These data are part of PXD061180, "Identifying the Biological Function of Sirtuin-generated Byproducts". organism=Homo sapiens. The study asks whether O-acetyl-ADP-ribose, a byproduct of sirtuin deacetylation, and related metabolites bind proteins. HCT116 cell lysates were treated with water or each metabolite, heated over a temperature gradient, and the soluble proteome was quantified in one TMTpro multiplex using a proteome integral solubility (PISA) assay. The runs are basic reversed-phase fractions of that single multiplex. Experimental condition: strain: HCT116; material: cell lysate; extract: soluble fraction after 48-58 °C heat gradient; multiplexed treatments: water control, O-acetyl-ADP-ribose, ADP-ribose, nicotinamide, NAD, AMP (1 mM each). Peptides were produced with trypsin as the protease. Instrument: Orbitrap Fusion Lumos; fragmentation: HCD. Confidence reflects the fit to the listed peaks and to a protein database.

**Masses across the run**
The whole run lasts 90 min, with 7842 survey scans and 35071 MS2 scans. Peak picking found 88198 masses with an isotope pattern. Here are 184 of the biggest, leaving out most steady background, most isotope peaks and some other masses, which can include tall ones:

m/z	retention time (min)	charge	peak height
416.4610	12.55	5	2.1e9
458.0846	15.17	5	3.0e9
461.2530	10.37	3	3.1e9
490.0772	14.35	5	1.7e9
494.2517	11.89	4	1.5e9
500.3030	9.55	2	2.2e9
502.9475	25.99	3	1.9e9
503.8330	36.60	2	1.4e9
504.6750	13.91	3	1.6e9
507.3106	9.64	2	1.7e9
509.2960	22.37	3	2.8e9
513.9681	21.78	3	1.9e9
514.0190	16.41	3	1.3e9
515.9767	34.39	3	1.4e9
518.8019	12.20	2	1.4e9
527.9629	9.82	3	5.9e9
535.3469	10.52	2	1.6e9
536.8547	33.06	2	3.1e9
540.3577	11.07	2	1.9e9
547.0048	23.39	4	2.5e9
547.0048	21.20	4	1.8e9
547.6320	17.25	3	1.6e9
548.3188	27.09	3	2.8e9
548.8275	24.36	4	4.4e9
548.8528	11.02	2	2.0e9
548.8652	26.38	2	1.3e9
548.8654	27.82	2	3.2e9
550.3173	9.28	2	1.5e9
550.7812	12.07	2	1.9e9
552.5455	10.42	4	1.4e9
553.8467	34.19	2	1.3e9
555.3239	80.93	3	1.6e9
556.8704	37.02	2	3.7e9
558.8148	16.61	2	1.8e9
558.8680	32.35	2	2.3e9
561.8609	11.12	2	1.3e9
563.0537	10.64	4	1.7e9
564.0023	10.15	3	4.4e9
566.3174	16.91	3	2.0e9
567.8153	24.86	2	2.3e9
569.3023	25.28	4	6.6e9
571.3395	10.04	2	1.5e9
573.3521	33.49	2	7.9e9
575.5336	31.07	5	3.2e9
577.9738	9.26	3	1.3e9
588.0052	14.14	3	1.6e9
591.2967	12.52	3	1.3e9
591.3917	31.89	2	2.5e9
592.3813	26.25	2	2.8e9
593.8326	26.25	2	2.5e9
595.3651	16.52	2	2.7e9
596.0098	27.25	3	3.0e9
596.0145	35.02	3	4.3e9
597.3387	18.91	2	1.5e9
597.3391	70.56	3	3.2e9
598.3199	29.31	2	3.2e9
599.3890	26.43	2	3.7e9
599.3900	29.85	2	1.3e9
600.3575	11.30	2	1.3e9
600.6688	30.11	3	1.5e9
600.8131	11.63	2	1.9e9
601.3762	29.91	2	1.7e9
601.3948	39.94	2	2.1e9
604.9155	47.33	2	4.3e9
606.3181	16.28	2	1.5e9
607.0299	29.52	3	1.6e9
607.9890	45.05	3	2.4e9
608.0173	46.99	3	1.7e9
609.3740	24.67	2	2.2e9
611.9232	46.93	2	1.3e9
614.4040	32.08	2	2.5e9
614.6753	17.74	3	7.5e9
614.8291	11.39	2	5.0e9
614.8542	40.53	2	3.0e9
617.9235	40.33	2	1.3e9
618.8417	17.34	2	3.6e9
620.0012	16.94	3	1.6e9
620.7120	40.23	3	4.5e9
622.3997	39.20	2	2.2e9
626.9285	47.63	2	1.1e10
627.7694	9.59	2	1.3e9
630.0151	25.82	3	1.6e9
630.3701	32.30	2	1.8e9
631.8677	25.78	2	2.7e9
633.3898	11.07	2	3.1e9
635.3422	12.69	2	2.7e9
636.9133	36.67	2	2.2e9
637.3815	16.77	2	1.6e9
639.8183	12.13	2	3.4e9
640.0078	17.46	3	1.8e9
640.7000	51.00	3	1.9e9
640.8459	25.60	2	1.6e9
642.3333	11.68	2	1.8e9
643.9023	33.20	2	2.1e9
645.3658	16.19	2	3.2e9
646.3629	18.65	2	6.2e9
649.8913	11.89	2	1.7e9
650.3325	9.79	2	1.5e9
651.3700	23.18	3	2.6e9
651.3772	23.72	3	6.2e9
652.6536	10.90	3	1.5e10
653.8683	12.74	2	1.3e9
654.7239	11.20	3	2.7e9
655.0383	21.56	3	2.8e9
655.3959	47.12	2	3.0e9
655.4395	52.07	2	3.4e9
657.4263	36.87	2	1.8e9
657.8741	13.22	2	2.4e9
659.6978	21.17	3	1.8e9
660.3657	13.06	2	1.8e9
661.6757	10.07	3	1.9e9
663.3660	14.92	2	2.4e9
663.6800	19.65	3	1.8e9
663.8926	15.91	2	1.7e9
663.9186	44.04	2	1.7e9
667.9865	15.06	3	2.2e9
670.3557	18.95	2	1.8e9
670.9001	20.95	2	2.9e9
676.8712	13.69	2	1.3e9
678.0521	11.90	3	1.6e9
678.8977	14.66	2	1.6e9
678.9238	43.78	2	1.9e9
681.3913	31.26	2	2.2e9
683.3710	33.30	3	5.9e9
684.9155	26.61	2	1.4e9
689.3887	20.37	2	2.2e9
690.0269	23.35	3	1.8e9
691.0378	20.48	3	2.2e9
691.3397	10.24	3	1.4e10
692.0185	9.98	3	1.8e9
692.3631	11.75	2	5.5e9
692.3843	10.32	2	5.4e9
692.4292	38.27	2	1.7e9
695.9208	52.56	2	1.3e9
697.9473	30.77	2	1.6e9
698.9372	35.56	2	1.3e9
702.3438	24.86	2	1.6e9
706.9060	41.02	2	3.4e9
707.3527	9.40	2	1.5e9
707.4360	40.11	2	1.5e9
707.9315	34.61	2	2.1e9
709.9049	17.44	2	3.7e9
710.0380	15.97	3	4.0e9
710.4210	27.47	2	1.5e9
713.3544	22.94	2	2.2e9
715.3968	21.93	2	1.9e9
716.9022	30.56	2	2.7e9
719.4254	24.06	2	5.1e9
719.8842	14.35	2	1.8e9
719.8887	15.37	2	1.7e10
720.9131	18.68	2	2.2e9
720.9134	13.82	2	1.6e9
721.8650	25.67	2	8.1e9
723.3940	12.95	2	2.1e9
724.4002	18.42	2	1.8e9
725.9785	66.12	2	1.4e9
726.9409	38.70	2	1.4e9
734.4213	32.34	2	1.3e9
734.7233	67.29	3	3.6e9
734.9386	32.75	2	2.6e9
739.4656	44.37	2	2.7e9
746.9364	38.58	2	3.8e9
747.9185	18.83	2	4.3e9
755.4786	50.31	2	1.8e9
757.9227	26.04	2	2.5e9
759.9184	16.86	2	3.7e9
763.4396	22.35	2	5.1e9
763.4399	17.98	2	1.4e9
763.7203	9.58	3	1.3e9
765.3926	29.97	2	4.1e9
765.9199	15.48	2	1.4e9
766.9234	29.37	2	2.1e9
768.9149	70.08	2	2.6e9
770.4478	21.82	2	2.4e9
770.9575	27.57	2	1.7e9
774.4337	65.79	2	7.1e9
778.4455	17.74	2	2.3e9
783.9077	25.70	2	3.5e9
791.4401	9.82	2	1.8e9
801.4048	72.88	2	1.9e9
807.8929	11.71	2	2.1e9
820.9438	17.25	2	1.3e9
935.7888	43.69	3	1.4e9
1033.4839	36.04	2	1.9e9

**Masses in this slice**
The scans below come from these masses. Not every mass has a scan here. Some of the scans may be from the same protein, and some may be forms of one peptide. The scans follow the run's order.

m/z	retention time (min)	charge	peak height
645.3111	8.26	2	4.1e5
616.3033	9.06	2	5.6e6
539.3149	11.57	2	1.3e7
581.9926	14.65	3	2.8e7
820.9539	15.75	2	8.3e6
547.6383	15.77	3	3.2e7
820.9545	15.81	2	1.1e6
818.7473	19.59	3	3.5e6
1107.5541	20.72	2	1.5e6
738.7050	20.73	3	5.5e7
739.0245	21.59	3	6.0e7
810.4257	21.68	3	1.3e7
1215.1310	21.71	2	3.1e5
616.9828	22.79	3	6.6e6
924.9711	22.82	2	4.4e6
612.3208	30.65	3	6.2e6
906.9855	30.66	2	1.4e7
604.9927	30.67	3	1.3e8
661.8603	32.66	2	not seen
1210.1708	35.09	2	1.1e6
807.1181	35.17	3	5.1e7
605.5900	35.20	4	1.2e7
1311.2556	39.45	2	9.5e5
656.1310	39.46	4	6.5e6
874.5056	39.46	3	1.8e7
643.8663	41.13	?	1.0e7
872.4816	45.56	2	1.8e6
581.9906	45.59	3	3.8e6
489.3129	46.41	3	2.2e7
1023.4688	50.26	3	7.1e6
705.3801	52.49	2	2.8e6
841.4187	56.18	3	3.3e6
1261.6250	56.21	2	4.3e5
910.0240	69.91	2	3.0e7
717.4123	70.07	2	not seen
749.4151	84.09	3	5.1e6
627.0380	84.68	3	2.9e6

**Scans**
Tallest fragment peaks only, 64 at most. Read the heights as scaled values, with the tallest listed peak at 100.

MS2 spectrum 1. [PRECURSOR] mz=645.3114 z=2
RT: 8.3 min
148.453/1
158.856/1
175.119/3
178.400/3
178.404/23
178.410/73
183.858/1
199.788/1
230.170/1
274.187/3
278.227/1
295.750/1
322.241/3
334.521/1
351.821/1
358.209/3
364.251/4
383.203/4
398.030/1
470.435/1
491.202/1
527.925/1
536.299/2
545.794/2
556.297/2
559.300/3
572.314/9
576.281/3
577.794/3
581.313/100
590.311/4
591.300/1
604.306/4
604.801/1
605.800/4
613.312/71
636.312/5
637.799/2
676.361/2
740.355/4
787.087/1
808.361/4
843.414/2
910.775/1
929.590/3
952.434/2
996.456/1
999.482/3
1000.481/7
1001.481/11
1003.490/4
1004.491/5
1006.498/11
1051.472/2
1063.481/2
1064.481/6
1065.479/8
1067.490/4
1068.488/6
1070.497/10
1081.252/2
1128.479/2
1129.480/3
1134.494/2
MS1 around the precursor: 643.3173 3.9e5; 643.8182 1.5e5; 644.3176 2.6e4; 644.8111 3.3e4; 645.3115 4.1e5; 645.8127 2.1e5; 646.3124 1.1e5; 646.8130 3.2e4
First choice: no peptide assigned

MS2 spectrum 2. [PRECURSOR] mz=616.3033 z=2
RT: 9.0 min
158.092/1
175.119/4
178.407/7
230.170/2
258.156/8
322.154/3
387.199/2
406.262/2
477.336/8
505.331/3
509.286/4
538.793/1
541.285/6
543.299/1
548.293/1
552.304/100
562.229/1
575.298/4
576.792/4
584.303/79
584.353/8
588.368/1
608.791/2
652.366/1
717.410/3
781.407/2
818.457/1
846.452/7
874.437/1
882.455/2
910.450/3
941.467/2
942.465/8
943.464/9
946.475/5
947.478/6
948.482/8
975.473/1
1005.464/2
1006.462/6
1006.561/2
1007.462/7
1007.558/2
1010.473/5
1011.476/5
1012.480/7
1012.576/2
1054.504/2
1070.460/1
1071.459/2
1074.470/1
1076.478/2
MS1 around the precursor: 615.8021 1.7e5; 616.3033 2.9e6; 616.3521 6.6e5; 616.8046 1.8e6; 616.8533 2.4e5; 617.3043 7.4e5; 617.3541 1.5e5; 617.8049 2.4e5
First choice: (tmtpro)-TVM(ox)EEM(ox)R
Match confidence: high, 90%
From: Cysteine--tRNA ligase, cytoplasmic (CARS1, P49589)
Marked peaks: precursor-CH4SO^2+ 584.303 | a2 477.336 | y2-CH4SO 258.156 | b5-CH4SO 846.452 | y1 175.119 | b5 910.450 | b4-CH4SO 717.410 | b2 505.331 | y2 322.154 | b1 406.262 | y3-CH4SO 387.199 | b4 781.407 | a5 882.455 | b3-CH4SO 588.368 | b3 652.366 | y1-NH3 158.092 | y4-H2O 562.229

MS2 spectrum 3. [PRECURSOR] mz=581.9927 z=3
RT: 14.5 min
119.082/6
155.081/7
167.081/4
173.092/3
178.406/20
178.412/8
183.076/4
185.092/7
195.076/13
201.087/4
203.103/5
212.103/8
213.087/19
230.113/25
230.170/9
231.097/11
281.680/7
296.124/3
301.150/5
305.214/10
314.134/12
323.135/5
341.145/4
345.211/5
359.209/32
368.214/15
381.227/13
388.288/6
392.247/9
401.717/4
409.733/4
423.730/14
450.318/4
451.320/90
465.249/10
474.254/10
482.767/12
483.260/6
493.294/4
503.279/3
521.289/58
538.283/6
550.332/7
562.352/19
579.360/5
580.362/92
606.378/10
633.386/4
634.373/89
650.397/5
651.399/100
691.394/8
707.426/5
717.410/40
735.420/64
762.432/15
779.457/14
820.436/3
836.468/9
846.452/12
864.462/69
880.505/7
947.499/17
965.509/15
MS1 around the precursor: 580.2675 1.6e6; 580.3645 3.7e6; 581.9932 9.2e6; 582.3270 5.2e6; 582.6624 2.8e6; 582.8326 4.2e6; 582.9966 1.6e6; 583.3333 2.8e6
First choice: (tmtpro)-SELTETQAEK(tmtpro)
Match confidence: very high, 99%
From: Golgi-associated PDZ and coiled-coil motif-containing protein (GOPC, Q9HD26)
Marked peaks: y3 651.399 | y2 580.362 | y1 451.320 | b3 634.373 | b5 864.462 | b4 735.420 | b2 521.289 | b4-H2O 717.410 | TQ internal 230.113 | y2-H2O 562.352 | TE-H2O internal 213.087 | b6-H2O 947.499 | b6 965.509 | y4-NH3 762.432 | y4 779.457 | y4-H2O^2+ 381.227 | b5-H2O 846.452 | TE internal 231.097 | a3 606.378 | tag ion 305.214 | b1 392.247 | a5 836.468 | TQ-H2O internal 212.103 | y2-H2O^2+ 281.680 | y5 880.505 | TE-CO internal 203.103 | a4 707.426 | TQA internal 301.150 | a2 493.294 | AE-H2O internal 183.076 | y3-H2O 633.386 | AE internal 201.087 | b2-H2O 503.279 | AE-CO internal 173.092

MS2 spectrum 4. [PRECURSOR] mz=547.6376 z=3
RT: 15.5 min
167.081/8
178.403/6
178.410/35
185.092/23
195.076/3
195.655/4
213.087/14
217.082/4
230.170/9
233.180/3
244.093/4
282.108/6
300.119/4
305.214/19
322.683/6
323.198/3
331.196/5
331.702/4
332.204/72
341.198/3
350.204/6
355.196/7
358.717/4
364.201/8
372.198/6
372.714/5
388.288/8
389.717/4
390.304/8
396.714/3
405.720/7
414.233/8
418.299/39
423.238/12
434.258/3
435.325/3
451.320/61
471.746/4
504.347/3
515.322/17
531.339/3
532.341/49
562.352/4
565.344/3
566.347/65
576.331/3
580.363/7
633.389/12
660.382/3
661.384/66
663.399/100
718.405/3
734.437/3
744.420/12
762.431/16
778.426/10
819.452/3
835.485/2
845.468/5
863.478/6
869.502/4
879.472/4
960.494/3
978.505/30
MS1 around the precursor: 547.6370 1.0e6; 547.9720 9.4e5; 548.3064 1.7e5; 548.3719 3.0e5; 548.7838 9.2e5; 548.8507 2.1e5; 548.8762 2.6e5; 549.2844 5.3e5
First choice: (tmtpro)-LNETTDPDK(tmtpro)
Match confidence: very high, 99%
From: Cysteine--tRNA ligase, cytoplasmic (CARS1, P49589)
Marked peaks: y3 663.399 | y3^2+ 332.204 | b3 661.384 | y2 566.347 | y1 451.320 | b2 532.341 | b1 418.299 | b6 978.505 | DP-CO internal 185.092 | tag ion 305.214 | b4 762.431 | DP internal 213.087 | a3 633.389 | b4-H2O 744.420 | y4 778.426 | a1 390.304 | b5 863.478 | b5-H2O 845.468 | TD internal 217.082 | y4^2+ 389.717 | y5 879.472 | NE internal 244.093 | a4 734.437 | a2 504.347 | b6-H2O 960.494 | y3-H2O^2+ 323.198 | a5 835.485

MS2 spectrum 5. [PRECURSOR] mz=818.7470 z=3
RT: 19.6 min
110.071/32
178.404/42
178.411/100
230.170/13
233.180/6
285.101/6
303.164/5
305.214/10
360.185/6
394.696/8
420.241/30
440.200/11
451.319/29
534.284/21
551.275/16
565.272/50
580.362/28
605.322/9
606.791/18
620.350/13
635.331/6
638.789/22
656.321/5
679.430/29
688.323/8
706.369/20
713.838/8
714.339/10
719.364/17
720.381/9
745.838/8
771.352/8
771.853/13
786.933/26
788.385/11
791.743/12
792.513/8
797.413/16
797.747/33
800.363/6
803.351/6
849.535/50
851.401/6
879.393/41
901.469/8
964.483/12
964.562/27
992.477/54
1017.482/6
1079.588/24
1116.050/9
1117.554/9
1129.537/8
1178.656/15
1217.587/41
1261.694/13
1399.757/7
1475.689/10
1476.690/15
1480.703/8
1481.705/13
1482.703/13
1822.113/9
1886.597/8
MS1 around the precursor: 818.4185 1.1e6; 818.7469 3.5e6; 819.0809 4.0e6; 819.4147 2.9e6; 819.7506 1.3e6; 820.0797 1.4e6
First choice: (tmtpro)-NDANC(cam)IHM(ox)VDN(deam)GIVEK(tmtpro)
Match confidence: very high, 98%
From: Rap1 GTPase-GDP dissociation stimulator 1 (RAP1GDS1, P52306)
Marked peaks: b6 992.477 | b7^2+ 565.272 | y5 849.535 | b5 879.393 | precursor-CH4SO^3+ 13C 797.747 | H immonium 110.071 | y1 451.319 | y3 679.430 | y2 580.362 | y6 964.562 | y7 1079.588 | b8^2+ 638.789 | b2 534.284 | b4 719.364 | precursor-CH4SO^3+ 797.413 | y8 1178.656 | y9-CH4SO 1261.694 | a6 964.483 | tag ion 305.214 | b3 605.322 | b10^2+ 745.838 | y4 792.513 | b9^2+ 688.323 | b7 1129.537 | b11^2+ 803.351 | a5 851.401 | HM(ox) internal 285.101

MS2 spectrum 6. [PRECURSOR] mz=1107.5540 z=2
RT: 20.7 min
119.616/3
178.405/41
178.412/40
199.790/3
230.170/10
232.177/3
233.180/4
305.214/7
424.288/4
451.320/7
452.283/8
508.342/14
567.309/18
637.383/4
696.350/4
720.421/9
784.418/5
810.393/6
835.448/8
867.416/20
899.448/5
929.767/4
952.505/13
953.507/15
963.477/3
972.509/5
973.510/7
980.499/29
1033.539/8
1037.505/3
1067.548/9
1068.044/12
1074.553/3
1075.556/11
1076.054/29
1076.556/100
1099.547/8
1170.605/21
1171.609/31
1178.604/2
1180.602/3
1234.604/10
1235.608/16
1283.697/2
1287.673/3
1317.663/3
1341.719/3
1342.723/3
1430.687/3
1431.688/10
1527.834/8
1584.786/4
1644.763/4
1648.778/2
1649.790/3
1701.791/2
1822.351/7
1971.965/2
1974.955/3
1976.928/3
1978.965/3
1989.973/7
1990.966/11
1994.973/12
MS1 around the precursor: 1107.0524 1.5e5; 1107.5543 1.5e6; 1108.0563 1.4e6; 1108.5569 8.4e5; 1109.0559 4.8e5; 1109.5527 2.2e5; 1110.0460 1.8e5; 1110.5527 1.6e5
First choice: (tmtpro)-FDENGLPTHDM(ox)EGK(tmtpro)
Match confidence: very high, 99%
From: Cysteine--tRNA ligase, cytoplasmic (CARS1, P49589)
Marked peaks: y8-CH4SO 13C 1171.609 | b6 980.499 | y8-CH4SO 1170.605 | b5 867.416 | b2 567.309 | a6 13C 953.507 | y2 508.342 | a6 952.505 | precursor-CH4SO^2+ 1075.556 | y8 1234.604 | y4-CH4SO 720.421 | y5-CH4SO 835.448 | b1 452.283 | y1 451.320 | tag ion 305.214 | b4 810.393 | y5 899.448 | y6-CH4SO 972.509 | y4 784.418 | b3 696.350 | a1 424.288 | y3 637.383 | b10 1430.687 | b6-NH3 963.477 | y9-CH4SO 1283.697 | b8 1178.604

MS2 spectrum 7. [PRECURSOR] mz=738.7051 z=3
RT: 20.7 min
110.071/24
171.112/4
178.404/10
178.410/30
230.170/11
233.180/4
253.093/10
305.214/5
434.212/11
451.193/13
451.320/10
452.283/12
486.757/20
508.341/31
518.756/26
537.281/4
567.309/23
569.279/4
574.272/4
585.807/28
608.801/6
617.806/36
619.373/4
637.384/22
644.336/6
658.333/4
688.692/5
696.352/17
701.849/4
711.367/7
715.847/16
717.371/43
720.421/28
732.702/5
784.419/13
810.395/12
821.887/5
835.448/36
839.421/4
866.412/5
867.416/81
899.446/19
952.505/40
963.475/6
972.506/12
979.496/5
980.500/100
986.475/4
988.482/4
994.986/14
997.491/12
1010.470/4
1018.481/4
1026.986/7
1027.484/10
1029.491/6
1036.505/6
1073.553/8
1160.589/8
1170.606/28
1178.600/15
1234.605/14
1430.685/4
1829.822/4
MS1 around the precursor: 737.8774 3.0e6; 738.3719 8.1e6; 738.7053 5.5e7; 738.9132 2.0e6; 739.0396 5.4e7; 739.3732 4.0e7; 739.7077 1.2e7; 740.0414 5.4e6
Same neutral mass as scan 6, in a different charge state and at about the same time. The peaks in common include scan 6's b8, b10, y1, y2, y3, y4, y5 and y8.
First choice: (tmtpro)-FDENGLPTHDM(ox)EGK(tmtpro)
Match confidence: very high, 99%
From: Cysteine--tRNA ligase, cytoplasmic (CARS1, P49589)
Marked peaks: b6 980.500 | b5 867.416 | precursor-CH4SO^3+ 717.371 | a6 952.505 | y8^2+ 617.806 | y5-CH4SO 835.448 | y2 508.341 | y8-CH4SO 1170.606 | y8-CH4SO^2+ 585.807 | y4-CH4SO 720.421 | y6^2+ 518.756 | H immonium 110.071 | b2 567.309 | y3 637.384 | y6-CH4SO^2+ 486.757 | y5 899.446 | b3 696.352 | b10^2+ 715.847 | b8 1178.600 | y8 1234.605 | y4 784.419 | PTHD internal 451.193 | b1 452.283 | b4 810.395 | y6-CH4SO 972.506 | HD internal 253.093 | y1 451.320 | y7-CH4SO 1073.553 | b8-H2O 1160.589 | y6 1036.505 | y8-H2O^2+ 608.801 | b6-NH3 963.475 | tag ion 305.214 | precursor-H2O^3+ 732.702 | b9^2+ 658.333 | y7^2+ 569.279 | b10 1430.685 | y7-CH4SO^2+ 537.281 | y3-H2O 619.373 | GL internal 171.112 | a5 839.421

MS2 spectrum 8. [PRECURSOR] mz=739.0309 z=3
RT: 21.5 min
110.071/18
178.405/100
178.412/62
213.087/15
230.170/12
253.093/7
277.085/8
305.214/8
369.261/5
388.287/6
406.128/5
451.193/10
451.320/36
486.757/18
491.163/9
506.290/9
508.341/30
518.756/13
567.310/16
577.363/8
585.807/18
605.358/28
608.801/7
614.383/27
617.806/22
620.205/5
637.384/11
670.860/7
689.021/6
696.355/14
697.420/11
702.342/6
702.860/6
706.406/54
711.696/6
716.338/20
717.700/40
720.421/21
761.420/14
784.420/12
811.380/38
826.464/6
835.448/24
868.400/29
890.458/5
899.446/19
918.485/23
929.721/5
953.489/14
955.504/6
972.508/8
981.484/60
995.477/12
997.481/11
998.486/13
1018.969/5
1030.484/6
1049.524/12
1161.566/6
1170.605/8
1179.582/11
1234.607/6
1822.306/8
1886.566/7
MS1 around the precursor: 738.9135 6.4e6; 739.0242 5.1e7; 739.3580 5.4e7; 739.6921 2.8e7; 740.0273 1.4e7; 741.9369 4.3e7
Against scan 7, this peptide measures about 0.98 Da heavier. Recurring here: that scan's y1, y2, y3, y4, y5, y6^2+, y8 and y8^2+. Shifted by that mass, divided by the ion's charge: that scan's b4 to 811.380, b5 to 868.400, b6 to 981.484, b8 to 1179.582, b10^2+ to 716.338.
First choice: (tmtpro)-FDEN(deam)GLPTHDM(ox)EGK(tmtpro)
Match confidence: very high, 99%
From: Cysteine--tRNA ligase, cytoplasmic (CARS1, P49589)
Marked peaks: b6 981.484 | precursor-CH4SO^3+ 717.700 | b4 811.380 | y1 451.320 | y2 508.341 | b5 868.400 | y5-CH4SO 835.448 | y8^2+ 617.806 | y4-CH4SO 720.421 | b10^2+ 716.338 | y5 899.446 | H immonium 110.071 | y8-CH4SO^2+ 585.807 | y6-CH4SO^2+ 486.757 | b2 567.310 | b3 696.355 | a6 953.489 | y6^2+ 518.756 | y4 784.420 | y3 637.384 | b8 1179.582 | PTHD internal 451.193 | tag ion 305.214 | y8-CH4SO 1170.605 | y6-CH4SO 972.508 | y8-H2O^2+ 608.801 | y10-CH4SO^2+ 670.860 | y10^2+ 702.860 | b8-H2O 1161.566 | y8 1234.607

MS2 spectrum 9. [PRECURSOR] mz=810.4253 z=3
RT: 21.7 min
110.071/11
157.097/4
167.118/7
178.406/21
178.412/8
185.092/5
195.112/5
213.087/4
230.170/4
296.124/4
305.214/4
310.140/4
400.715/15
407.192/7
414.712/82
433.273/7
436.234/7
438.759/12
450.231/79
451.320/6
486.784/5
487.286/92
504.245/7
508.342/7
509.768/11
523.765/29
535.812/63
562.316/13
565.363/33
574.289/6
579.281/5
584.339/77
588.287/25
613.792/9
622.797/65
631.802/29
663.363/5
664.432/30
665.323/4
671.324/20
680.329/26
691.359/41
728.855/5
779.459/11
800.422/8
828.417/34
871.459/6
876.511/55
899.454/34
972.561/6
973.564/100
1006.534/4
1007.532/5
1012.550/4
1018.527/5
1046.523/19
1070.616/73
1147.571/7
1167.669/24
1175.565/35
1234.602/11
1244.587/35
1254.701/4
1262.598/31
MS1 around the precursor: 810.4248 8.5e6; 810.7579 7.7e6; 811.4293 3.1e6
First choice: (tmtpro)-QEEHAFESPPPPDVGGK(tmtpro)
Match confidence: very high, 99%
From: Isoform 2 of Protrudin (ZFYVE27, Q5T4F4-2) (or a close relative)
Marked peaks: y7 973.564 | y7^2+ 487.286 | b4^2+ 414.712 | b5^2+ 450.231 | y9^2+ 584.339 | y8 1070.616 | b8-H2O^2+ 622.797 | y8^2+ 535.812 | y6 876.511 | b3 691.359 | b8-H2O 1244.587 | b7 1175.565 | b4 828.417 | b5 899.454 | y3 565.363 | b8 1262.598 | y4 664.432 | b6^2+ 523.765 | b8^2+ 631.802 | b9^2+ 680.329 | b7^2+ 588.287 | y9 1167.669 | b9-H2O^2+ 671.324 | b6 1046.523 | b2 562.316 | y6^2+ 438.759 | H immonium 110.071 | a8 1234.602 | y5 779.459 | a4 800.422 | PPPPD internal 504.245 | PPPD internal 407.192 | y2 508.342 | PP-CO internal 167.118 | b1 433.273 | a7 1147.571 | y1 451.320 | a5 871.459 | a6 1018.527 | PP internal 195.112 | b10^2+ 728.855 | SP internal 185.092 | a3 663.363 | b7-H2O^2+ 579.281 | PPD internal 310.140 | y10 1254.701 | PD internal 213.087 | tag ion 305.214 | VG internal 157.097

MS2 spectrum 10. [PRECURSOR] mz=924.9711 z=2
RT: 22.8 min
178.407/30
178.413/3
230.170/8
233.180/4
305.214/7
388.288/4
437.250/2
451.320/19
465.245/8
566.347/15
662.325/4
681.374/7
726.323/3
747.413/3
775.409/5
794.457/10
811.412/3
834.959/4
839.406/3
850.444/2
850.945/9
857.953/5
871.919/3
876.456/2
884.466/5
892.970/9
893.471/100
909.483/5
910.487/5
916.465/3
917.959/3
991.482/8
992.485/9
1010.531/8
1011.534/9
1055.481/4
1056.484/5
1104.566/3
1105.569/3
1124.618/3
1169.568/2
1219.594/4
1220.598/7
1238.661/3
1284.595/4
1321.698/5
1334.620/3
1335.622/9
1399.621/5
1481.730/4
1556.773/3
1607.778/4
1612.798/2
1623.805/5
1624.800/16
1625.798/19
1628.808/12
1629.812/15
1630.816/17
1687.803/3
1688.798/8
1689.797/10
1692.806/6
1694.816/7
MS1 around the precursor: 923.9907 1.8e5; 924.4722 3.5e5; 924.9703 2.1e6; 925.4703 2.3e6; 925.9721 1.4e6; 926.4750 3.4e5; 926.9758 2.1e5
First choice: (tmtpro)-C(cam)M(ox)NITDIDDK(tmtpro)
Match confidence: very high, 99%
From: Cysteine--tRNA ligase, cytoplasmic (CARS1, P49589)
Marked peaks: y1 451.320 | y2 566.347 | y4 794.457 | y6 13C 1011.534 | b6-CH4SO 13C 992.485 | precursor-CH4SO^2+ 892.970 | b1 465.245 | b6-CH4SO 991.482 | y6 1010.531 | y3 681.374 | tag ion 305.214 | b4-CH4SO 775.409 | y5 13C 910.487 | y5 909.483 | b3-CH4SO 662.325 | b8-CH4SO 1219.594 | b6 1055.481 | b7-CH4SO 13C 1105.569 | b3 726.323 | b9-CH4SO 1334.620 | b4 839.406 | b7-CH4SO 1104.566 | a4 811.412 | b5-CH4SO 876.456 | a1 437.250

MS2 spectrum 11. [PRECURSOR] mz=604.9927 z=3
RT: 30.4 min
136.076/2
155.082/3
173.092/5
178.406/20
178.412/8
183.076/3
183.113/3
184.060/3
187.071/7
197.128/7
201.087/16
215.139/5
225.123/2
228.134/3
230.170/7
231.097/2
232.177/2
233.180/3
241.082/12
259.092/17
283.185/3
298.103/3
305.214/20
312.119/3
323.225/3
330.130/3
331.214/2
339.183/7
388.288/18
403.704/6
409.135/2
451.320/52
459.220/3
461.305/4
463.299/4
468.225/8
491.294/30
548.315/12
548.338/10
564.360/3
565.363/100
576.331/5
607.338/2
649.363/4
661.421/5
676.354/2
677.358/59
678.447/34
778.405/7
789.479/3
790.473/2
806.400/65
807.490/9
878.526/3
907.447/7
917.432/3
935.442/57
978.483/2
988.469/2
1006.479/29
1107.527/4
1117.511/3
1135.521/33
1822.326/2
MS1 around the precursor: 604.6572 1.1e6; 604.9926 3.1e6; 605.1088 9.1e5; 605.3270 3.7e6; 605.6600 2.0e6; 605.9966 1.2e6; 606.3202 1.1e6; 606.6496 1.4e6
First choice: (tmtpro)-WGEEEAELNK(tmtpro)
Match confidence: very high, 99%
From: Cysteine--tRNA ligase, cytoplasmic (CARS1, P49589)
Marked peaks: y2 565.363 | b4 806.400 | b3 677.358 | b5 935.442 | y1 451.320 | y3 678.447 | b7 1135.521 | b1 491.294 | b6 1006.479 | tag ion 305.214 | EE internal 259.092 | EA internal 201.087 | b2 548.315 | EE-H2O internal 241.082 | y2-NH3 548.338 | y4 807.490 | a5 907.447 | GE internal 187.071 | a4 778.405 | y3-NH3 661.421 | EA-CO internal 173.092 | a7 1107.527 | a3 649.363 | a1 463.299 | EA-H2O internal 183.076 | LN internal 228.134 | b5-H2O 917.432 | EEA-H2O internal 312.119 | y5 878.526 | y4-H2O 789.479 | b7-H2O 1117.511 | EEA internal 330.130 | y2^2+ 283.185 | b6-H2O 988.469 | a6 978.483 | EE-CO internal 231.097 | y3-NH3^2+ 331.214

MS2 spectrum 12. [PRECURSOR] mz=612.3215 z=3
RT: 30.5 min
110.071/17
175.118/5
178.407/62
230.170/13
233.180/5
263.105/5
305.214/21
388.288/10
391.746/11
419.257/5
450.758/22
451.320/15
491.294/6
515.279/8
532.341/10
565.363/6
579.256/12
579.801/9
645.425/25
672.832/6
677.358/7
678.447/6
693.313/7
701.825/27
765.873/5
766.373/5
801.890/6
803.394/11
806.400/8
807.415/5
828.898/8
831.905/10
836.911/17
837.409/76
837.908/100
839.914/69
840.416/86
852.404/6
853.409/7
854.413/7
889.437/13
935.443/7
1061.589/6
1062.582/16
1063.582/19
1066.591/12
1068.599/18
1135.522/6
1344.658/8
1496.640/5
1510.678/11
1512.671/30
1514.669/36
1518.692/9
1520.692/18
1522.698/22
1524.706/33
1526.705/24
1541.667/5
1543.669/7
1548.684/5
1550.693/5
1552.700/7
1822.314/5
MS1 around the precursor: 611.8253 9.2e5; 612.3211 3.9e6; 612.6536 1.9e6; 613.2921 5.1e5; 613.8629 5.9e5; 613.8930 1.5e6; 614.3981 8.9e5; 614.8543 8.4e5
First choice: (tmtpro)-WGEEEAELNK(tmtpro) + a sodium ion in place of a proton (+21.982 Da) (site open)
Match confidence: low, 40%
Close rivals: something else, low, 60%
From: Cysteine--tRNA ligase, cytoplasmic (CARS1, P49589), if the peptide is right
Marked peaks: y5^2+ 450.758 | tag ion 305.214 | y1 451.320 | y7^2+ 579.801 | b4 806.400 | y9 1344.658 | y6^2+ 515.279 | b5 935.443 | b3 677.358 | b1 491.294 | y2 565.363 | y9^2+ 672.832 | y3 678.447

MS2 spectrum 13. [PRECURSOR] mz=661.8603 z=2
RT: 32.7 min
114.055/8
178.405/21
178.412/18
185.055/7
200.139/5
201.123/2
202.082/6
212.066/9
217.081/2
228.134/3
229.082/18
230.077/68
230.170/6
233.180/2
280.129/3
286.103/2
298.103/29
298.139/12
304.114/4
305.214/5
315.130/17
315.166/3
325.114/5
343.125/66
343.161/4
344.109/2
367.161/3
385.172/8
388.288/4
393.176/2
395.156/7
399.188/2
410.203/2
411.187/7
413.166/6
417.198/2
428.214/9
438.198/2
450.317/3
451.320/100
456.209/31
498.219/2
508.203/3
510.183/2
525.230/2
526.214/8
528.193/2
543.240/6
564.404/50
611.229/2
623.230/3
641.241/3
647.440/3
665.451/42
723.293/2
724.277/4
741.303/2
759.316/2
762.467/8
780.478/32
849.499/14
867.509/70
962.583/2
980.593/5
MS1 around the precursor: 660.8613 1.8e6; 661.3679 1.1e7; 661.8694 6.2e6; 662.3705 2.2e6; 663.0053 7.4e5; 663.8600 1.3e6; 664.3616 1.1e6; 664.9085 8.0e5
First choice: (ac)-ADNLSDTLK(tmtpro)
Match confidence: very high, 99%
From: a variant or close relative of Rap1 GTPase-GDP dissociation stimulator 1 (RAP1GDS1, P52306)
Marked peaks: y1 451.320 | y5 867.509 | DN internal 230.077 | b3 343.125 | y2 564.404 | y3 665.451 | y4 780.478 | b4 456.209 | b2 229.082 | a3 315.130 | y5-H2O 849.499 | a4 428.214 | b5-NH3 526.214 | b1 114.055 | y4-H2O 762.467 | DN-CO internal 202.082 | b5 543.240 | y6 980.593 | NL-CO internal 200.139 | b3-H2O 325.114 | tag ion 305.214 | SDT internal 304.114 | DNL internal 343.161 | y3-H2O 647.440 | NL internal 228.134 | NLS internal 315.166 | b6-NH3 641.241 | y6-H2O 962.583 | b4-H2O 438.198 | b5-H2O 525.230 | LSDT internal 417.198 | LS internal 201.123 | b7-H2O 741.303 | SDT-H2O internal 286.103 | DT internal 217.081 | b7 759.316

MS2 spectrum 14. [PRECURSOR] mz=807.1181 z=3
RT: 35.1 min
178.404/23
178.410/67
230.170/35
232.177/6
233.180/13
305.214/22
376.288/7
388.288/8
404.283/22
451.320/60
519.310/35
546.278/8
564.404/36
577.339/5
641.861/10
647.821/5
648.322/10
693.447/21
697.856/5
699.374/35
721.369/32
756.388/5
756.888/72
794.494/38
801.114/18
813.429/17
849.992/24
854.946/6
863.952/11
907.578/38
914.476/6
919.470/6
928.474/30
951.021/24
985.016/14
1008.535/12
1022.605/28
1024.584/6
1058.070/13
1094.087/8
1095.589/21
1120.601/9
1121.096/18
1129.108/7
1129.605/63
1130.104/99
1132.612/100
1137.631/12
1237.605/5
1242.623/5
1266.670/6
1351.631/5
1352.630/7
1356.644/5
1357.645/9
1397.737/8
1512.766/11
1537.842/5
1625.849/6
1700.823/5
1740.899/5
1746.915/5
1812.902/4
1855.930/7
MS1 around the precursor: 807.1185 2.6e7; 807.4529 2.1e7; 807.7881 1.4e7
First choice: (tmtpro)-VDSDK(tmtpro)EDDITELK(tmtpro)
Match confidence: very high, 99%
From: Rap1 GTPase-GDP dissociation stimulator 1 (RAP1GDS1, P52306)
Marked peaks: b8^2+ 756.888 | y1 451.320 | y5 907.578 | y4 794.494 | y2 564.404 | b2 519.310 | b7^2+ 699.374 | b4 721.369 | b11^2+ 928.474 | y6 1022.605 | y9^2+ 849.992 | y11^2+ 951.021 | b1 404.283 | tag ion 305.214 | y3 693.447 | precursor-H2O^3+ 801.114 | b9^2+ 813.429 | b12^2+ 985.016 | y12^2+ 1008.535 | y7 1137.631 | b10^2+ 863.952 | b8 1512.766 | b6^2+ 641.861 | y7-NH3 1120.601 | b7 1397.737 | a1 376.288 | b11 1855.930 | b11-H2O^2+ 919.470 | b10-H2O^2+ 854.946 | b9 1625.849 | y8 1266.670 | b5^2+ 577.339

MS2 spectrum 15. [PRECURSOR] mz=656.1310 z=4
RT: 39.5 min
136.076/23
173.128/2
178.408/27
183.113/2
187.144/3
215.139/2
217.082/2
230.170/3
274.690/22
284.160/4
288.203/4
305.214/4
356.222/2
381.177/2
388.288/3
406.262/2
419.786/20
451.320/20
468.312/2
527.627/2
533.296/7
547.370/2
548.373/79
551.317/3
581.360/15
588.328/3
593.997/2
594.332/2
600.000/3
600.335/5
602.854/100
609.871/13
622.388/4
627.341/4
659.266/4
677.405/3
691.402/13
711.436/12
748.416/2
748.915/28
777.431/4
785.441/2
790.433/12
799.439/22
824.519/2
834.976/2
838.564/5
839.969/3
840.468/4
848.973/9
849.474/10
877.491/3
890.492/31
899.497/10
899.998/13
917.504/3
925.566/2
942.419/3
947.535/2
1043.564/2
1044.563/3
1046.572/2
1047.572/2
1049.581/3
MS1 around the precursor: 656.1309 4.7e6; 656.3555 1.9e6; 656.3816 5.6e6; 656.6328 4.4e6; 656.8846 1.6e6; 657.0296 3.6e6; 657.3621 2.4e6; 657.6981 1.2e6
First choice: (tmtpro)-TK(tmtpro)PPEGYDTVTLYPK(tmtpro)
Match confidence: very high, 99%
From: PDZ and LIM domain protein 3 (PDLIM3, Q53GG5)
Marked peaks: y2 548.373 | b11-H2O^2+ 890.492 | b8^2+ 748.915 | Y immonium 136.076 | y2^2+ 274.690 | b9^2+ 799.439 | b2^2+ 419.786 | y1 451.320 | b5^2+ 581.360 | b11^2+ 13C 899.998 | b6^2+ 609.871 | b7^2+ 691.402 | b9-H2O^2+ 790.433 | y3 711.436 | b11^2+ 899.497 | b10^2+ 13C 849.474 | b10^2+ 848.973 | b2 838.564 | b10-NH3^2+ 840.468 | tag ion 305.214 | PPEGYD internal 659.266 | TL-CO internal 187.144 | b10-H2O^2+ 839.969 | DT internal 217.082 | b1 406.262 | y3^2+ 356.222 | PPEG internal 381.177 | TL internal 215.139 | b3^2+ 468.312 | y4 824.519 | y5 925.566

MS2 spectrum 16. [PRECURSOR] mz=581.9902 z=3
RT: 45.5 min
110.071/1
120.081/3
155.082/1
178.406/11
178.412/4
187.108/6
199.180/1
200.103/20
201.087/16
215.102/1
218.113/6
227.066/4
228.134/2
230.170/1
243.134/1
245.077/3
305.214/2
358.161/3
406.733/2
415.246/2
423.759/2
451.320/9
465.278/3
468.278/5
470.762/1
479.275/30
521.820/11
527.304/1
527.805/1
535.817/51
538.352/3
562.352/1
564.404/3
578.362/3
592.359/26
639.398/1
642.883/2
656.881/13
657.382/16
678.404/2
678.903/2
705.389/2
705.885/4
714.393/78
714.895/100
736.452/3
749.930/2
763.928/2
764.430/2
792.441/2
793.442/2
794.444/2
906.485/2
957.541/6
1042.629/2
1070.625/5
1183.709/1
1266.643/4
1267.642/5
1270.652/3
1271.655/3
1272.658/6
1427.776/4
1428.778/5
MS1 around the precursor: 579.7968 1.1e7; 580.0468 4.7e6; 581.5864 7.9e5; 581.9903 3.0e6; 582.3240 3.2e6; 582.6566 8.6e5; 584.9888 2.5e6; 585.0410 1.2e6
First choice: (tmtpro)-RPEAAQLLEDVQA
Match confidence: very high, 99%
From: Cysteine--tRNA ligase, cytoplasmic (CARS1, P49589)
Marked peaks: b10^2+ 13C 714.895 | b10^2+ 714.393 | b7^2+ 535.817 | b6^2+ 479.275 | b8^2+ 592.359 | y2-H2O 200.103 | b9^2+ 13C 657.382 | y2-NH3 201.087 | b9^2+ 656.881 | b6 957.541 | DV-CO internal 187.108 | y2 218.113 | b7 1070.625 | b10 13C 1428.778 | b10 1427.776 | b10-NH3^2+ 705.885 | ED-H2O internal 227.066 | LED internal 358.161 | ED internal 245.077 | b11^2+ 13C 764.430 | VQ internal 228.134 | a7 1042.629 | b5^2+ 415.246 | b10-H2O^2+ 705.389 | tag ion 305.214 | b5-NH3^2+ 406.733 | b11^2+ 763.928 | DV internal 215.102 | b7-NH3^2+ 13C 527.805 | LE internal 243.134 | b6-NH3^2+ 470.762 | b8 1183.709 | b7-NH3^2+ 527.304

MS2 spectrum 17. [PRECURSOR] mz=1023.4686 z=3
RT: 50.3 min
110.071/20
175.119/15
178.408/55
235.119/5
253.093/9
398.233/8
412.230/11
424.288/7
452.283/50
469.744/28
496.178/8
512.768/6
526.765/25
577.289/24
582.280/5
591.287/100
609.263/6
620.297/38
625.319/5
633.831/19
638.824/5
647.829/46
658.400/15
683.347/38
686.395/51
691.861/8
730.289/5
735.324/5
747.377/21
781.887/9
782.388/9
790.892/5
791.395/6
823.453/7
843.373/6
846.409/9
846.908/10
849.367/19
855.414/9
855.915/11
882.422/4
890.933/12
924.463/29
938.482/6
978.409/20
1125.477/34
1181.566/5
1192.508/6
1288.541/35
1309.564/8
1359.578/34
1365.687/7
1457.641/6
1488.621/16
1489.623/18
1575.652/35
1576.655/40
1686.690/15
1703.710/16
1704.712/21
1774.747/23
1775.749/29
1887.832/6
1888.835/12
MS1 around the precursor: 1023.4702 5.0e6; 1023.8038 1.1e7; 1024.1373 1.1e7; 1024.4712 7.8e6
First choice: (tmtpro)-FPHHDNELAQSEAYFENDC(cam)WVR
Match confidence: very high, 99%
From: Cysteine--tRNA ligase, cytoplasmic (CARS1, P49589)
Marked peaks: b7^2+ 591.287 | b3 686.395 | b1 452.283 | b8^2+ 647.829 | y12 13C 1576.655 | y4 620.297 | b9^2+ 683.347 | y12 1575.652 | y9 1288.541 | y10 1359.578 | y8 1125.477 | y14 13C 1775.749 | b5^2+ 469.744 | b6^2+ 526.765 | y14 1774.747 | y13 13C 1704.712 | b10^2+ 747.377 | H immonium 110.071 | y7 978.409 | y6 849.367 | y11 13C 1489.623 | y11 1488.621 | y13 1703.710 | a3 658.400 | y1 175.119 | y13-NH3 1686.690 | b13^2+ 890.933 | y15 13C 1888.835 | b12^2+ 13C 855.915 | b4^2+ 412.230 | b12-NH3^2+ 846.908 | b11-H2O^2+ 13C 782.388 | b12^2+ 855.414 | b12-H2O^2+ 846.409 | b11-H2O^2+ 781.887 | HD internal 253.093 | HDNE internal 496.178 | a1 424.288 | b4 823.453 | b9 1365.687 | b5 938.482 | b11^2+ 13C 791.395 | y15 1887.832 | b7 1181.566 | b11^2+ 790.892 | b7-H2O^2+ 582.280 | PH internal 235.119 | b8-H2O^2+ 638.824 | y5 735.324 | PHHDNE internal 730.289 | b13-NH3^2+ 882.422

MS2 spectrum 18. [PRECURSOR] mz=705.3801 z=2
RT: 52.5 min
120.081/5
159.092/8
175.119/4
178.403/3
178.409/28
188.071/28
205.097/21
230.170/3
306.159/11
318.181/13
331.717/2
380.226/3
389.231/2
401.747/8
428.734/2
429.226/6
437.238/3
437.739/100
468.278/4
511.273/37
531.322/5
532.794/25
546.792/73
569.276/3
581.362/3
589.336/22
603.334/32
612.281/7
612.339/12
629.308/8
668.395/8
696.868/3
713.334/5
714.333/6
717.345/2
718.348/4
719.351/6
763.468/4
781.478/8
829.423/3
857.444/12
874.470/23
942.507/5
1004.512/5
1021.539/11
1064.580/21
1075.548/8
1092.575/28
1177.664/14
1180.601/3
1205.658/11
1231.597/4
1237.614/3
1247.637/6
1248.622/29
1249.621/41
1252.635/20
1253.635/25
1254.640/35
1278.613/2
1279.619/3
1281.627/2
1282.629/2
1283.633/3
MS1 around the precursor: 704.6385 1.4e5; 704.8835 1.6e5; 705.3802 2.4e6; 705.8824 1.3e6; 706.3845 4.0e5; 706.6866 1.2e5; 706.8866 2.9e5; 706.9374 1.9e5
First choice: (tmtpro)-RSPNDFALW
Match confidence: very high, 98%
From: Cysteine--tRNA ligase, cytoplasmic (CARS1, P49589)
Marked peaks: b5^2+ 437.739 | b7^2+ 546.792 | b6^2+ 511.273 | b8^2+ 603.334 | b7 1092.575 | b5 874.470 | a7 1064.580 | y1 205.097 | a8 1177.664 | y2 318.181 | b5-NH3 857.444 | b6 1021.539 | b8 1205.658 | W immonium 159.092 | b7-NH3 1075.548 | b5-NH3^2+ 429.226 | b2-NH3 531.322 | b6-NH3 1004.512 | F immonium 120.081 | precursor-NH3^2+ 696.868 | b4^2+ 380.226 | b5-H2O^2+ 428.734

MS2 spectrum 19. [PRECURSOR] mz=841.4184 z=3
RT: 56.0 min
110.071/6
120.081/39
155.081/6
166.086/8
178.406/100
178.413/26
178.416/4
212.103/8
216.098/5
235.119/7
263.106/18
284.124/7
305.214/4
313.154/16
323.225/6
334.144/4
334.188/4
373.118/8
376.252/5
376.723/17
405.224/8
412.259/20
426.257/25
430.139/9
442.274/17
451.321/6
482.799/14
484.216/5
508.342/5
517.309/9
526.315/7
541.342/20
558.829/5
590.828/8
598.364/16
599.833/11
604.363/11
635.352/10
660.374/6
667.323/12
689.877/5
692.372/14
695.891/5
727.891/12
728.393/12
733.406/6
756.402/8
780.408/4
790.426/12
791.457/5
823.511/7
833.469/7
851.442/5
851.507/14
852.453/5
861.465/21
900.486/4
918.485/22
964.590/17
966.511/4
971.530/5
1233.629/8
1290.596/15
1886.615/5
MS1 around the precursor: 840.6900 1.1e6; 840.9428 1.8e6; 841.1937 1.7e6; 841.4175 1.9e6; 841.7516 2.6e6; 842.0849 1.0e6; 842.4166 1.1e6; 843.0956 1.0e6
First choice: (tmtpro)-HVGPGVLSM(ox)ANAGPNTNGSQFF
Match confidence: very high, 99%
From: Peptidyl-prolyl cis-trans isomerase F, mitochondrial (PPIF, P30405)
Marked peaks: F immonium 120.081 | b6^2+ 426.257 | b2 541.342 | b5^2+ 376.723 | b1 442.274 | b7 964.590 | y2 313.154 | b3 598.364 | b7^2+ 482.799 | b11^2+ 692.372 | b6 851.507 | b12^2+ 13C 728.393 | b12^2+ 727.891 | b9^2+ 599.833 | b10^2+ 635.352 | b8-H2O^2+ 517.309 | y1 166.086 | b9-H2O^2+ 590.828 | GPG internal 212.103 | b13^2+ 756.402 | b8^2+ 526.315 | a6 823.511 | H immonium 110.071 | PNTNG internal 484.216 | tag ion 305.214

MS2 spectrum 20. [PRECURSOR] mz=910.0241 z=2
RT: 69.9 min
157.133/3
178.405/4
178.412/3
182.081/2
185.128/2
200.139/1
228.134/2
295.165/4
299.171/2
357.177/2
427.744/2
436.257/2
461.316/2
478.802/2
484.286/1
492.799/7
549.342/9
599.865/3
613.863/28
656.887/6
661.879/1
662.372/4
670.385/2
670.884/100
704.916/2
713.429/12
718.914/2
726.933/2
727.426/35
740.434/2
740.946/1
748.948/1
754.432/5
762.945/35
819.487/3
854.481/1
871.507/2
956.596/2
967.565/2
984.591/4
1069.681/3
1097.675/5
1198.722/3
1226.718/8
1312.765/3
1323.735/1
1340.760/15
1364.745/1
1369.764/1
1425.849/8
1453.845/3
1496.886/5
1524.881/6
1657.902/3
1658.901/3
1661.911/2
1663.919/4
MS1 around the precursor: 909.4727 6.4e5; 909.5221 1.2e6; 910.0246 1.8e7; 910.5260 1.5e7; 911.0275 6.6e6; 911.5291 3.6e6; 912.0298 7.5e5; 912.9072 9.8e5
First choice: (tmtpro)-RPNQALLENIALY
Match confidence: very high, 99%
From: Cysteine--tRNA ligase, cytoplasmic (CARS1, P49589)
Marked peaks: b9^2+ 670.884 | b10^2+ 727.426 | b11^2+ 762.945 | b8^2+ 613.863 | b9 1340.760 | b7^2+ 549.342 | b8 1226.718 | a10 1425.849 | b6^2+ 492.799 | b11 1524.881 | a11 1496.886 | b11-NH3^2+ 754.432 | b7 1097.675 | b6 984.591 | b9-NH3^2+ 662.372 | y2 295.165 | AL-CO internal 157.133 | b12^2+ 819.487 | b10 1453.845 | a7 1069.681 | a8 1198.722 | a9 1312.765 | y1 182.081 | AL internal 185.128 | b1 461.316 | a6 956.596 | LEN internal 357.177 | b6-NH3 967.565 | b10-NH3^2+ 718.914 | NIA internal 299.171 | NI internal 228.134 | b5 871.507 | b6-NH3^2+ 484.286 | b9-H2O^2+ 661.879 | NI-CO internal 200.139 | b5-NH3 854.481 | b9-NH3 1323.735

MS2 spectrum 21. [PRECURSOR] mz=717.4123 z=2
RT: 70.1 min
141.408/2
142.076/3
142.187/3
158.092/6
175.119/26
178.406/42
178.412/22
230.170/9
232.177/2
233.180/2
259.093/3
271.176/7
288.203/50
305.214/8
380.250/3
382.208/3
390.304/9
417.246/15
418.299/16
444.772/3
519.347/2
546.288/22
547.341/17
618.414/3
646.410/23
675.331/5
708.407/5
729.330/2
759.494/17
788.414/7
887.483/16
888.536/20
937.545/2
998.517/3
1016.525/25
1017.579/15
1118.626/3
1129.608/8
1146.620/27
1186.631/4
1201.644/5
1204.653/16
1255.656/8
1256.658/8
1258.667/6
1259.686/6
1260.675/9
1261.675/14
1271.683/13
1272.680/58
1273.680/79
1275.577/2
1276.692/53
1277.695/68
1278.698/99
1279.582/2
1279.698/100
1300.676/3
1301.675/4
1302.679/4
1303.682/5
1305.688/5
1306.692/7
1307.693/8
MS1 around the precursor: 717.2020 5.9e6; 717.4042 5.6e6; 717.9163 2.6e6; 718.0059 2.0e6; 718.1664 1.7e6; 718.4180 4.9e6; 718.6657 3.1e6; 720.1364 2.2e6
First choice: (tmtpro)-IEVLEEELR
Match confidence: very high, 99%
From: Desmoplakin (DSP, P15924)
Marked peaks: y2 288.203 | b7 1146.620 | y1 175.119 | y8 1016.525 | b3 646.410 | y4 546.288 | b5 888.536 | b2 547.341 | b4 759.494 | y7 887.483 | b1 418.299 | b6 1017.579 | y3 417.246 | a1 390.304 | tag ion 305.214 | y6 788.414 | y2-NH3 271.176 | y1-NH3 158.092 | precursor-H2O^2+ 708.407 | y5 675.331 | a7 1118.626 | y8-H2O 998.517 | a3 618.414 | a2 519.347

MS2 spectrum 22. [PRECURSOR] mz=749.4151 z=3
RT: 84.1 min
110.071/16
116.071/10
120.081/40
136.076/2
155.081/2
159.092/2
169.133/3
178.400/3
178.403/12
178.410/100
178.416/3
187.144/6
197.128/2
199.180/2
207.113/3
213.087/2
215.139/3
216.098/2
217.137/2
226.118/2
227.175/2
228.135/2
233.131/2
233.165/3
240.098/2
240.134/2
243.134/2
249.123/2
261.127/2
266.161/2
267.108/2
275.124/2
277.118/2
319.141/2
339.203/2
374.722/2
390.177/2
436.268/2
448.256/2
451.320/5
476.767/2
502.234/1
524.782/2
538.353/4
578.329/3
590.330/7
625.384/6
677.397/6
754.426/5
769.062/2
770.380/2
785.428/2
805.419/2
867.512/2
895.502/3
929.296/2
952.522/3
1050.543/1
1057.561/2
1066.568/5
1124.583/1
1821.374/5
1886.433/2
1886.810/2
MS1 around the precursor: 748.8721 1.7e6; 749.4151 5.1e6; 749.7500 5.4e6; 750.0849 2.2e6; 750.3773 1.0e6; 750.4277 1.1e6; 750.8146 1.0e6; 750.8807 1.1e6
First choice: (tmtpro)-C(cam)LVAFGNLAELESSK(tmtpro)
Match confidence: very high, 99%
From: Rap1 GTPase-GDP dissociation stimulator 1 (RAP1GDS1, P52306)
Marked peaks: F immonium 120.081 | b3 677.397 | y3 625.384 | y4 754.426 | b7 1066.568 | y1 451.320 | y2 538.353 | b5 895.502 | b6 952.522 | b2 578.329 | AFGN internal 390.177 | y12^2+ 785.428 | y5 867.512 | FGN internal 319.141

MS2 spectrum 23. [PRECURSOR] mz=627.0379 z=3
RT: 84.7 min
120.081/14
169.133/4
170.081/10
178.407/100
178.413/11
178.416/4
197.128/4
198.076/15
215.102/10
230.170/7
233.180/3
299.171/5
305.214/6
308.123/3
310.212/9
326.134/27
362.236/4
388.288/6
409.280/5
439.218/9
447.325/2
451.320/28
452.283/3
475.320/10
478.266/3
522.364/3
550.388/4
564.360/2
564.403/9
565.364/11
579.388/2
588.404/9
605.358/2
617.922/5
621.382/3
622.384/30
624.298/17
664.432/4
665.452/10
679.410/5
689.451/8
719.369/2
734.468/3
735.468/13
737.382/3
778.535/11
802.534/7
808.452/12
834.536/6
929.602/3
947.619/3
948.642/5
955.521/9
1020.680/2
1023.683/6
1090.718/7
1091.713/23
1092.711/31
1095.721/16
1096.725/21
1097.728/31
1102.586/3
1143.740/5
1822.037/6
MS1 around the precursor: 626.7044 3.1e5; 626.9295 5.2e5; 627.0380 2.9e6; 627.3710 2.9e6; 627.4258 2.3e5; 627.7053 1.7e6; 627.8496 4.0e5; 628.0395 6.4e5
First choice: (tmtpro)-FLNEFFLNVK(tmtpro)
Match confidence: high, 90%
From: Cysteine--tRNA ligase, cytoplasmic (CARS1, P49589)
Marked peaks: y1 451.320 | F immonium 120.081 | b4 808.452 | b2 565.364 | b5 955.521 | tag ion 305.214 | b3 679.410 | y3 664.432 | y2 550.388 | b6 1102.586 | b1 452.283

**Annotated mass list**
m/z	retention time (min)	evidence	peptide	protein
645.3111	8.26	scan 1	unknown	-
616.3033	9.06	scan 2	(tmtpro)-TVM(ox)EEM(ox)R	CARS1
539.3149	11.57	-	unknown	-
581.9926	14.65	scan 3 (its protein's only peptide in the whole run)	(tmtpro)-SELTETQAEK(tmtpro)	GOPC (rests on one peptide)
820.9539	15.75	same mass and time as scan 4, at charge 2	(tmtpro)-LNETTDPDK(tmtpro)	CARS1
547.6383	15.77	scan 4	(tmtpro)-LNETTDPDK(tmtpro)	CARS1
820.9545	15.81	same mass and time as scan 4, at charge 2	(tmtpro)-LNETTDPDK(tmtpro)	CARS1
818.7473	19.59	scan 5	(tmtpro)-NDANC(cam)IHM(ox)VDN(deam)GIVEK(tmtpro)	RAP1GDS1
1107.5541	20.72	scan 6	(tmtpro)-FDENGLPTHDM(ox)EGK(tmtpro)	CARS1
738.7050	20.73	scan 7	(tmtpro)-FDENGLPTHDM(ox)EGK(tmtpro)	CARS1
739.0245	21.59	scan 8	(tmtpro)-FDEN(deam)GLPTHDM(ox)EGK(tmtpro)	CARS1
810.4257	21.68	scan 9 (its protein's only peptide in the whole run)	(tmtpro)-QEEHAFESPPPPDVGGK(tmtpro)	ZFYVE27 (or a close relative) (rests on one peptide)
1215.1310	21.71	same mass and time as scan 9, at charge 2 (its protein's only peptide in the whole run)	(tmtpro)-QEEHAFESPPPPDVGGK(tmtpro)	ZFYVE27 (or a close relative) (rests on one peptide)
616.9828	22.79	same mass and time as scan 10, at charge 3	(tmtpro)-C(cam)M(ox)NITDIDDK(tmtpro)	CARS1
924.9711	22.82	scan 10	(tmtpro)-C(cam)M(ox)NITDIDDK(tmtpro)	CARS1
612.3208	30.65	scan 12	(tmtpro)-WGEEEAELNK(tmtpro) + a sodium ion in place of a proton (+21.982 Da) (site open) (only a guess)	CARS1, if the peptide is right
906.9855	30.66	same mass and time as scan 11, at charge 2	(tmtpro)-WGEEEAELNK(tmtpro)	CARS1
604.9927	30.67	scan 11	(tmtpro)-WGEEEAELNK(tmtpro)	CARS1
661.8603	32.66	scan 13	(ac)-ADNLSDTLK(tmtpro)	a variant or close relative of RAP1GDS1
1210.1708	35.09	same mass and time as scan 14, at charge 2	(tmtpro)-VDSDK(tmtpro)EDDITELK(tmtpro)	RAP1GDS1
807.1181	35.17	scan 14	(tmtpro)-VDSDK(tmtpro)EDDITELK(tmtpro)	RAP1GDS1
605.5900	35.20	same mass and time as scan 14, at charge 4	(tmtpro)-VDSDK(tmtpro)EDDITELK(tmtpro)	RAP1GDS1
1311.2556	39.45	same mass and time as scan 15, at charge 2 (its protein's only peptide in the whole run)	(tmtpro)-TK(tmtpro)PPEGYDTVTLYPK(tmtpro)	PDLIM3 (rests on one peptide)
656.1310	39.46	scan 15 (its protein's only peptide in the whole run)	(tmtpro)-TK(tmtpro)PPEGYDTVTLYPK(tmtpro)	PDLIM3 (rests on one peptide)
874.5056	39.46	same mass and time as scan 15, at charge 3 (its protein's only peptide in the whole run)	(tmtpro)-TK(tmtpro)PPEGYDTVTLYPK(tmtpro)	PDLIM3 (rests on one peptide)
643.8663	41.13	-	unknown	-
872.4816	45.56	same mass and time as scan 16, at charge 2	(tmtpro)-RPEAAQLLEDVQA	CARS1
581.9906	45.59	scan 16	(tmtpro)-RPEAAQLLEDVQA	CARS1
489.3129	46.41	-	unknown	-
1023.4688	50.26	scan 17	(tmtpro)-FPHHDNELAQSEAYFENDC(cam)WVR	CARS1
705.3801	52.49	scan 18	(tmtpro)-RSPNDFALW	CARS1
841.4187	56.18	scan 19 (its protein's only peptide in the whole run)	(tmtpro)-HVGPGVLSM(ox)ANAGPNTNGSQFF	PPIF (rests on one peptide)
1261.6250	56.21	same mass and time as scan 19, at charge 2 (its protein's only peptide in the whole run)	(tmtpro)-HVGPGVLSM(ox)ANAGPNTNGSQFF	PPIF (rests on one peptide)
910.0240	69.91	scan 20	(tmtpro)-RPNQALLENIALY	CARS1
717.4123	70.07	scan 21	(tmtpro)-IEVLEEELR	DSP
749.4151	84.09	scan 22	(tmtpro)-C(cam)LVAFGNLAELESSK(tmtpro)	RAP1GDS1
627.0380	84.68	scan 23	(tmtpro)-FLNEFFLNVK(tmtpro)	CARS1

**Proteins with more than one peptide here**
- Scans 2, 4, 6, 7, 8, 10, 11, 16, 17, 18, 20 and 23: 10 peptides of Cysteine--tRNA ligase, cytoplasmic (CARS1, P49589). These scans cover residues 92-101, 119-131, 140-148, 315-323, 371-392, 458-467, 483-492, 513-519, 538-550 and 701-714 of its 748 residues. Scan 12 may belong here too.
- Scans 5, 13, 14 and 22: 4 peptides of Rap1 GTPase-GDP dissociation stimulator 1 (RAP1GDS1, P52306) or of its close relatives.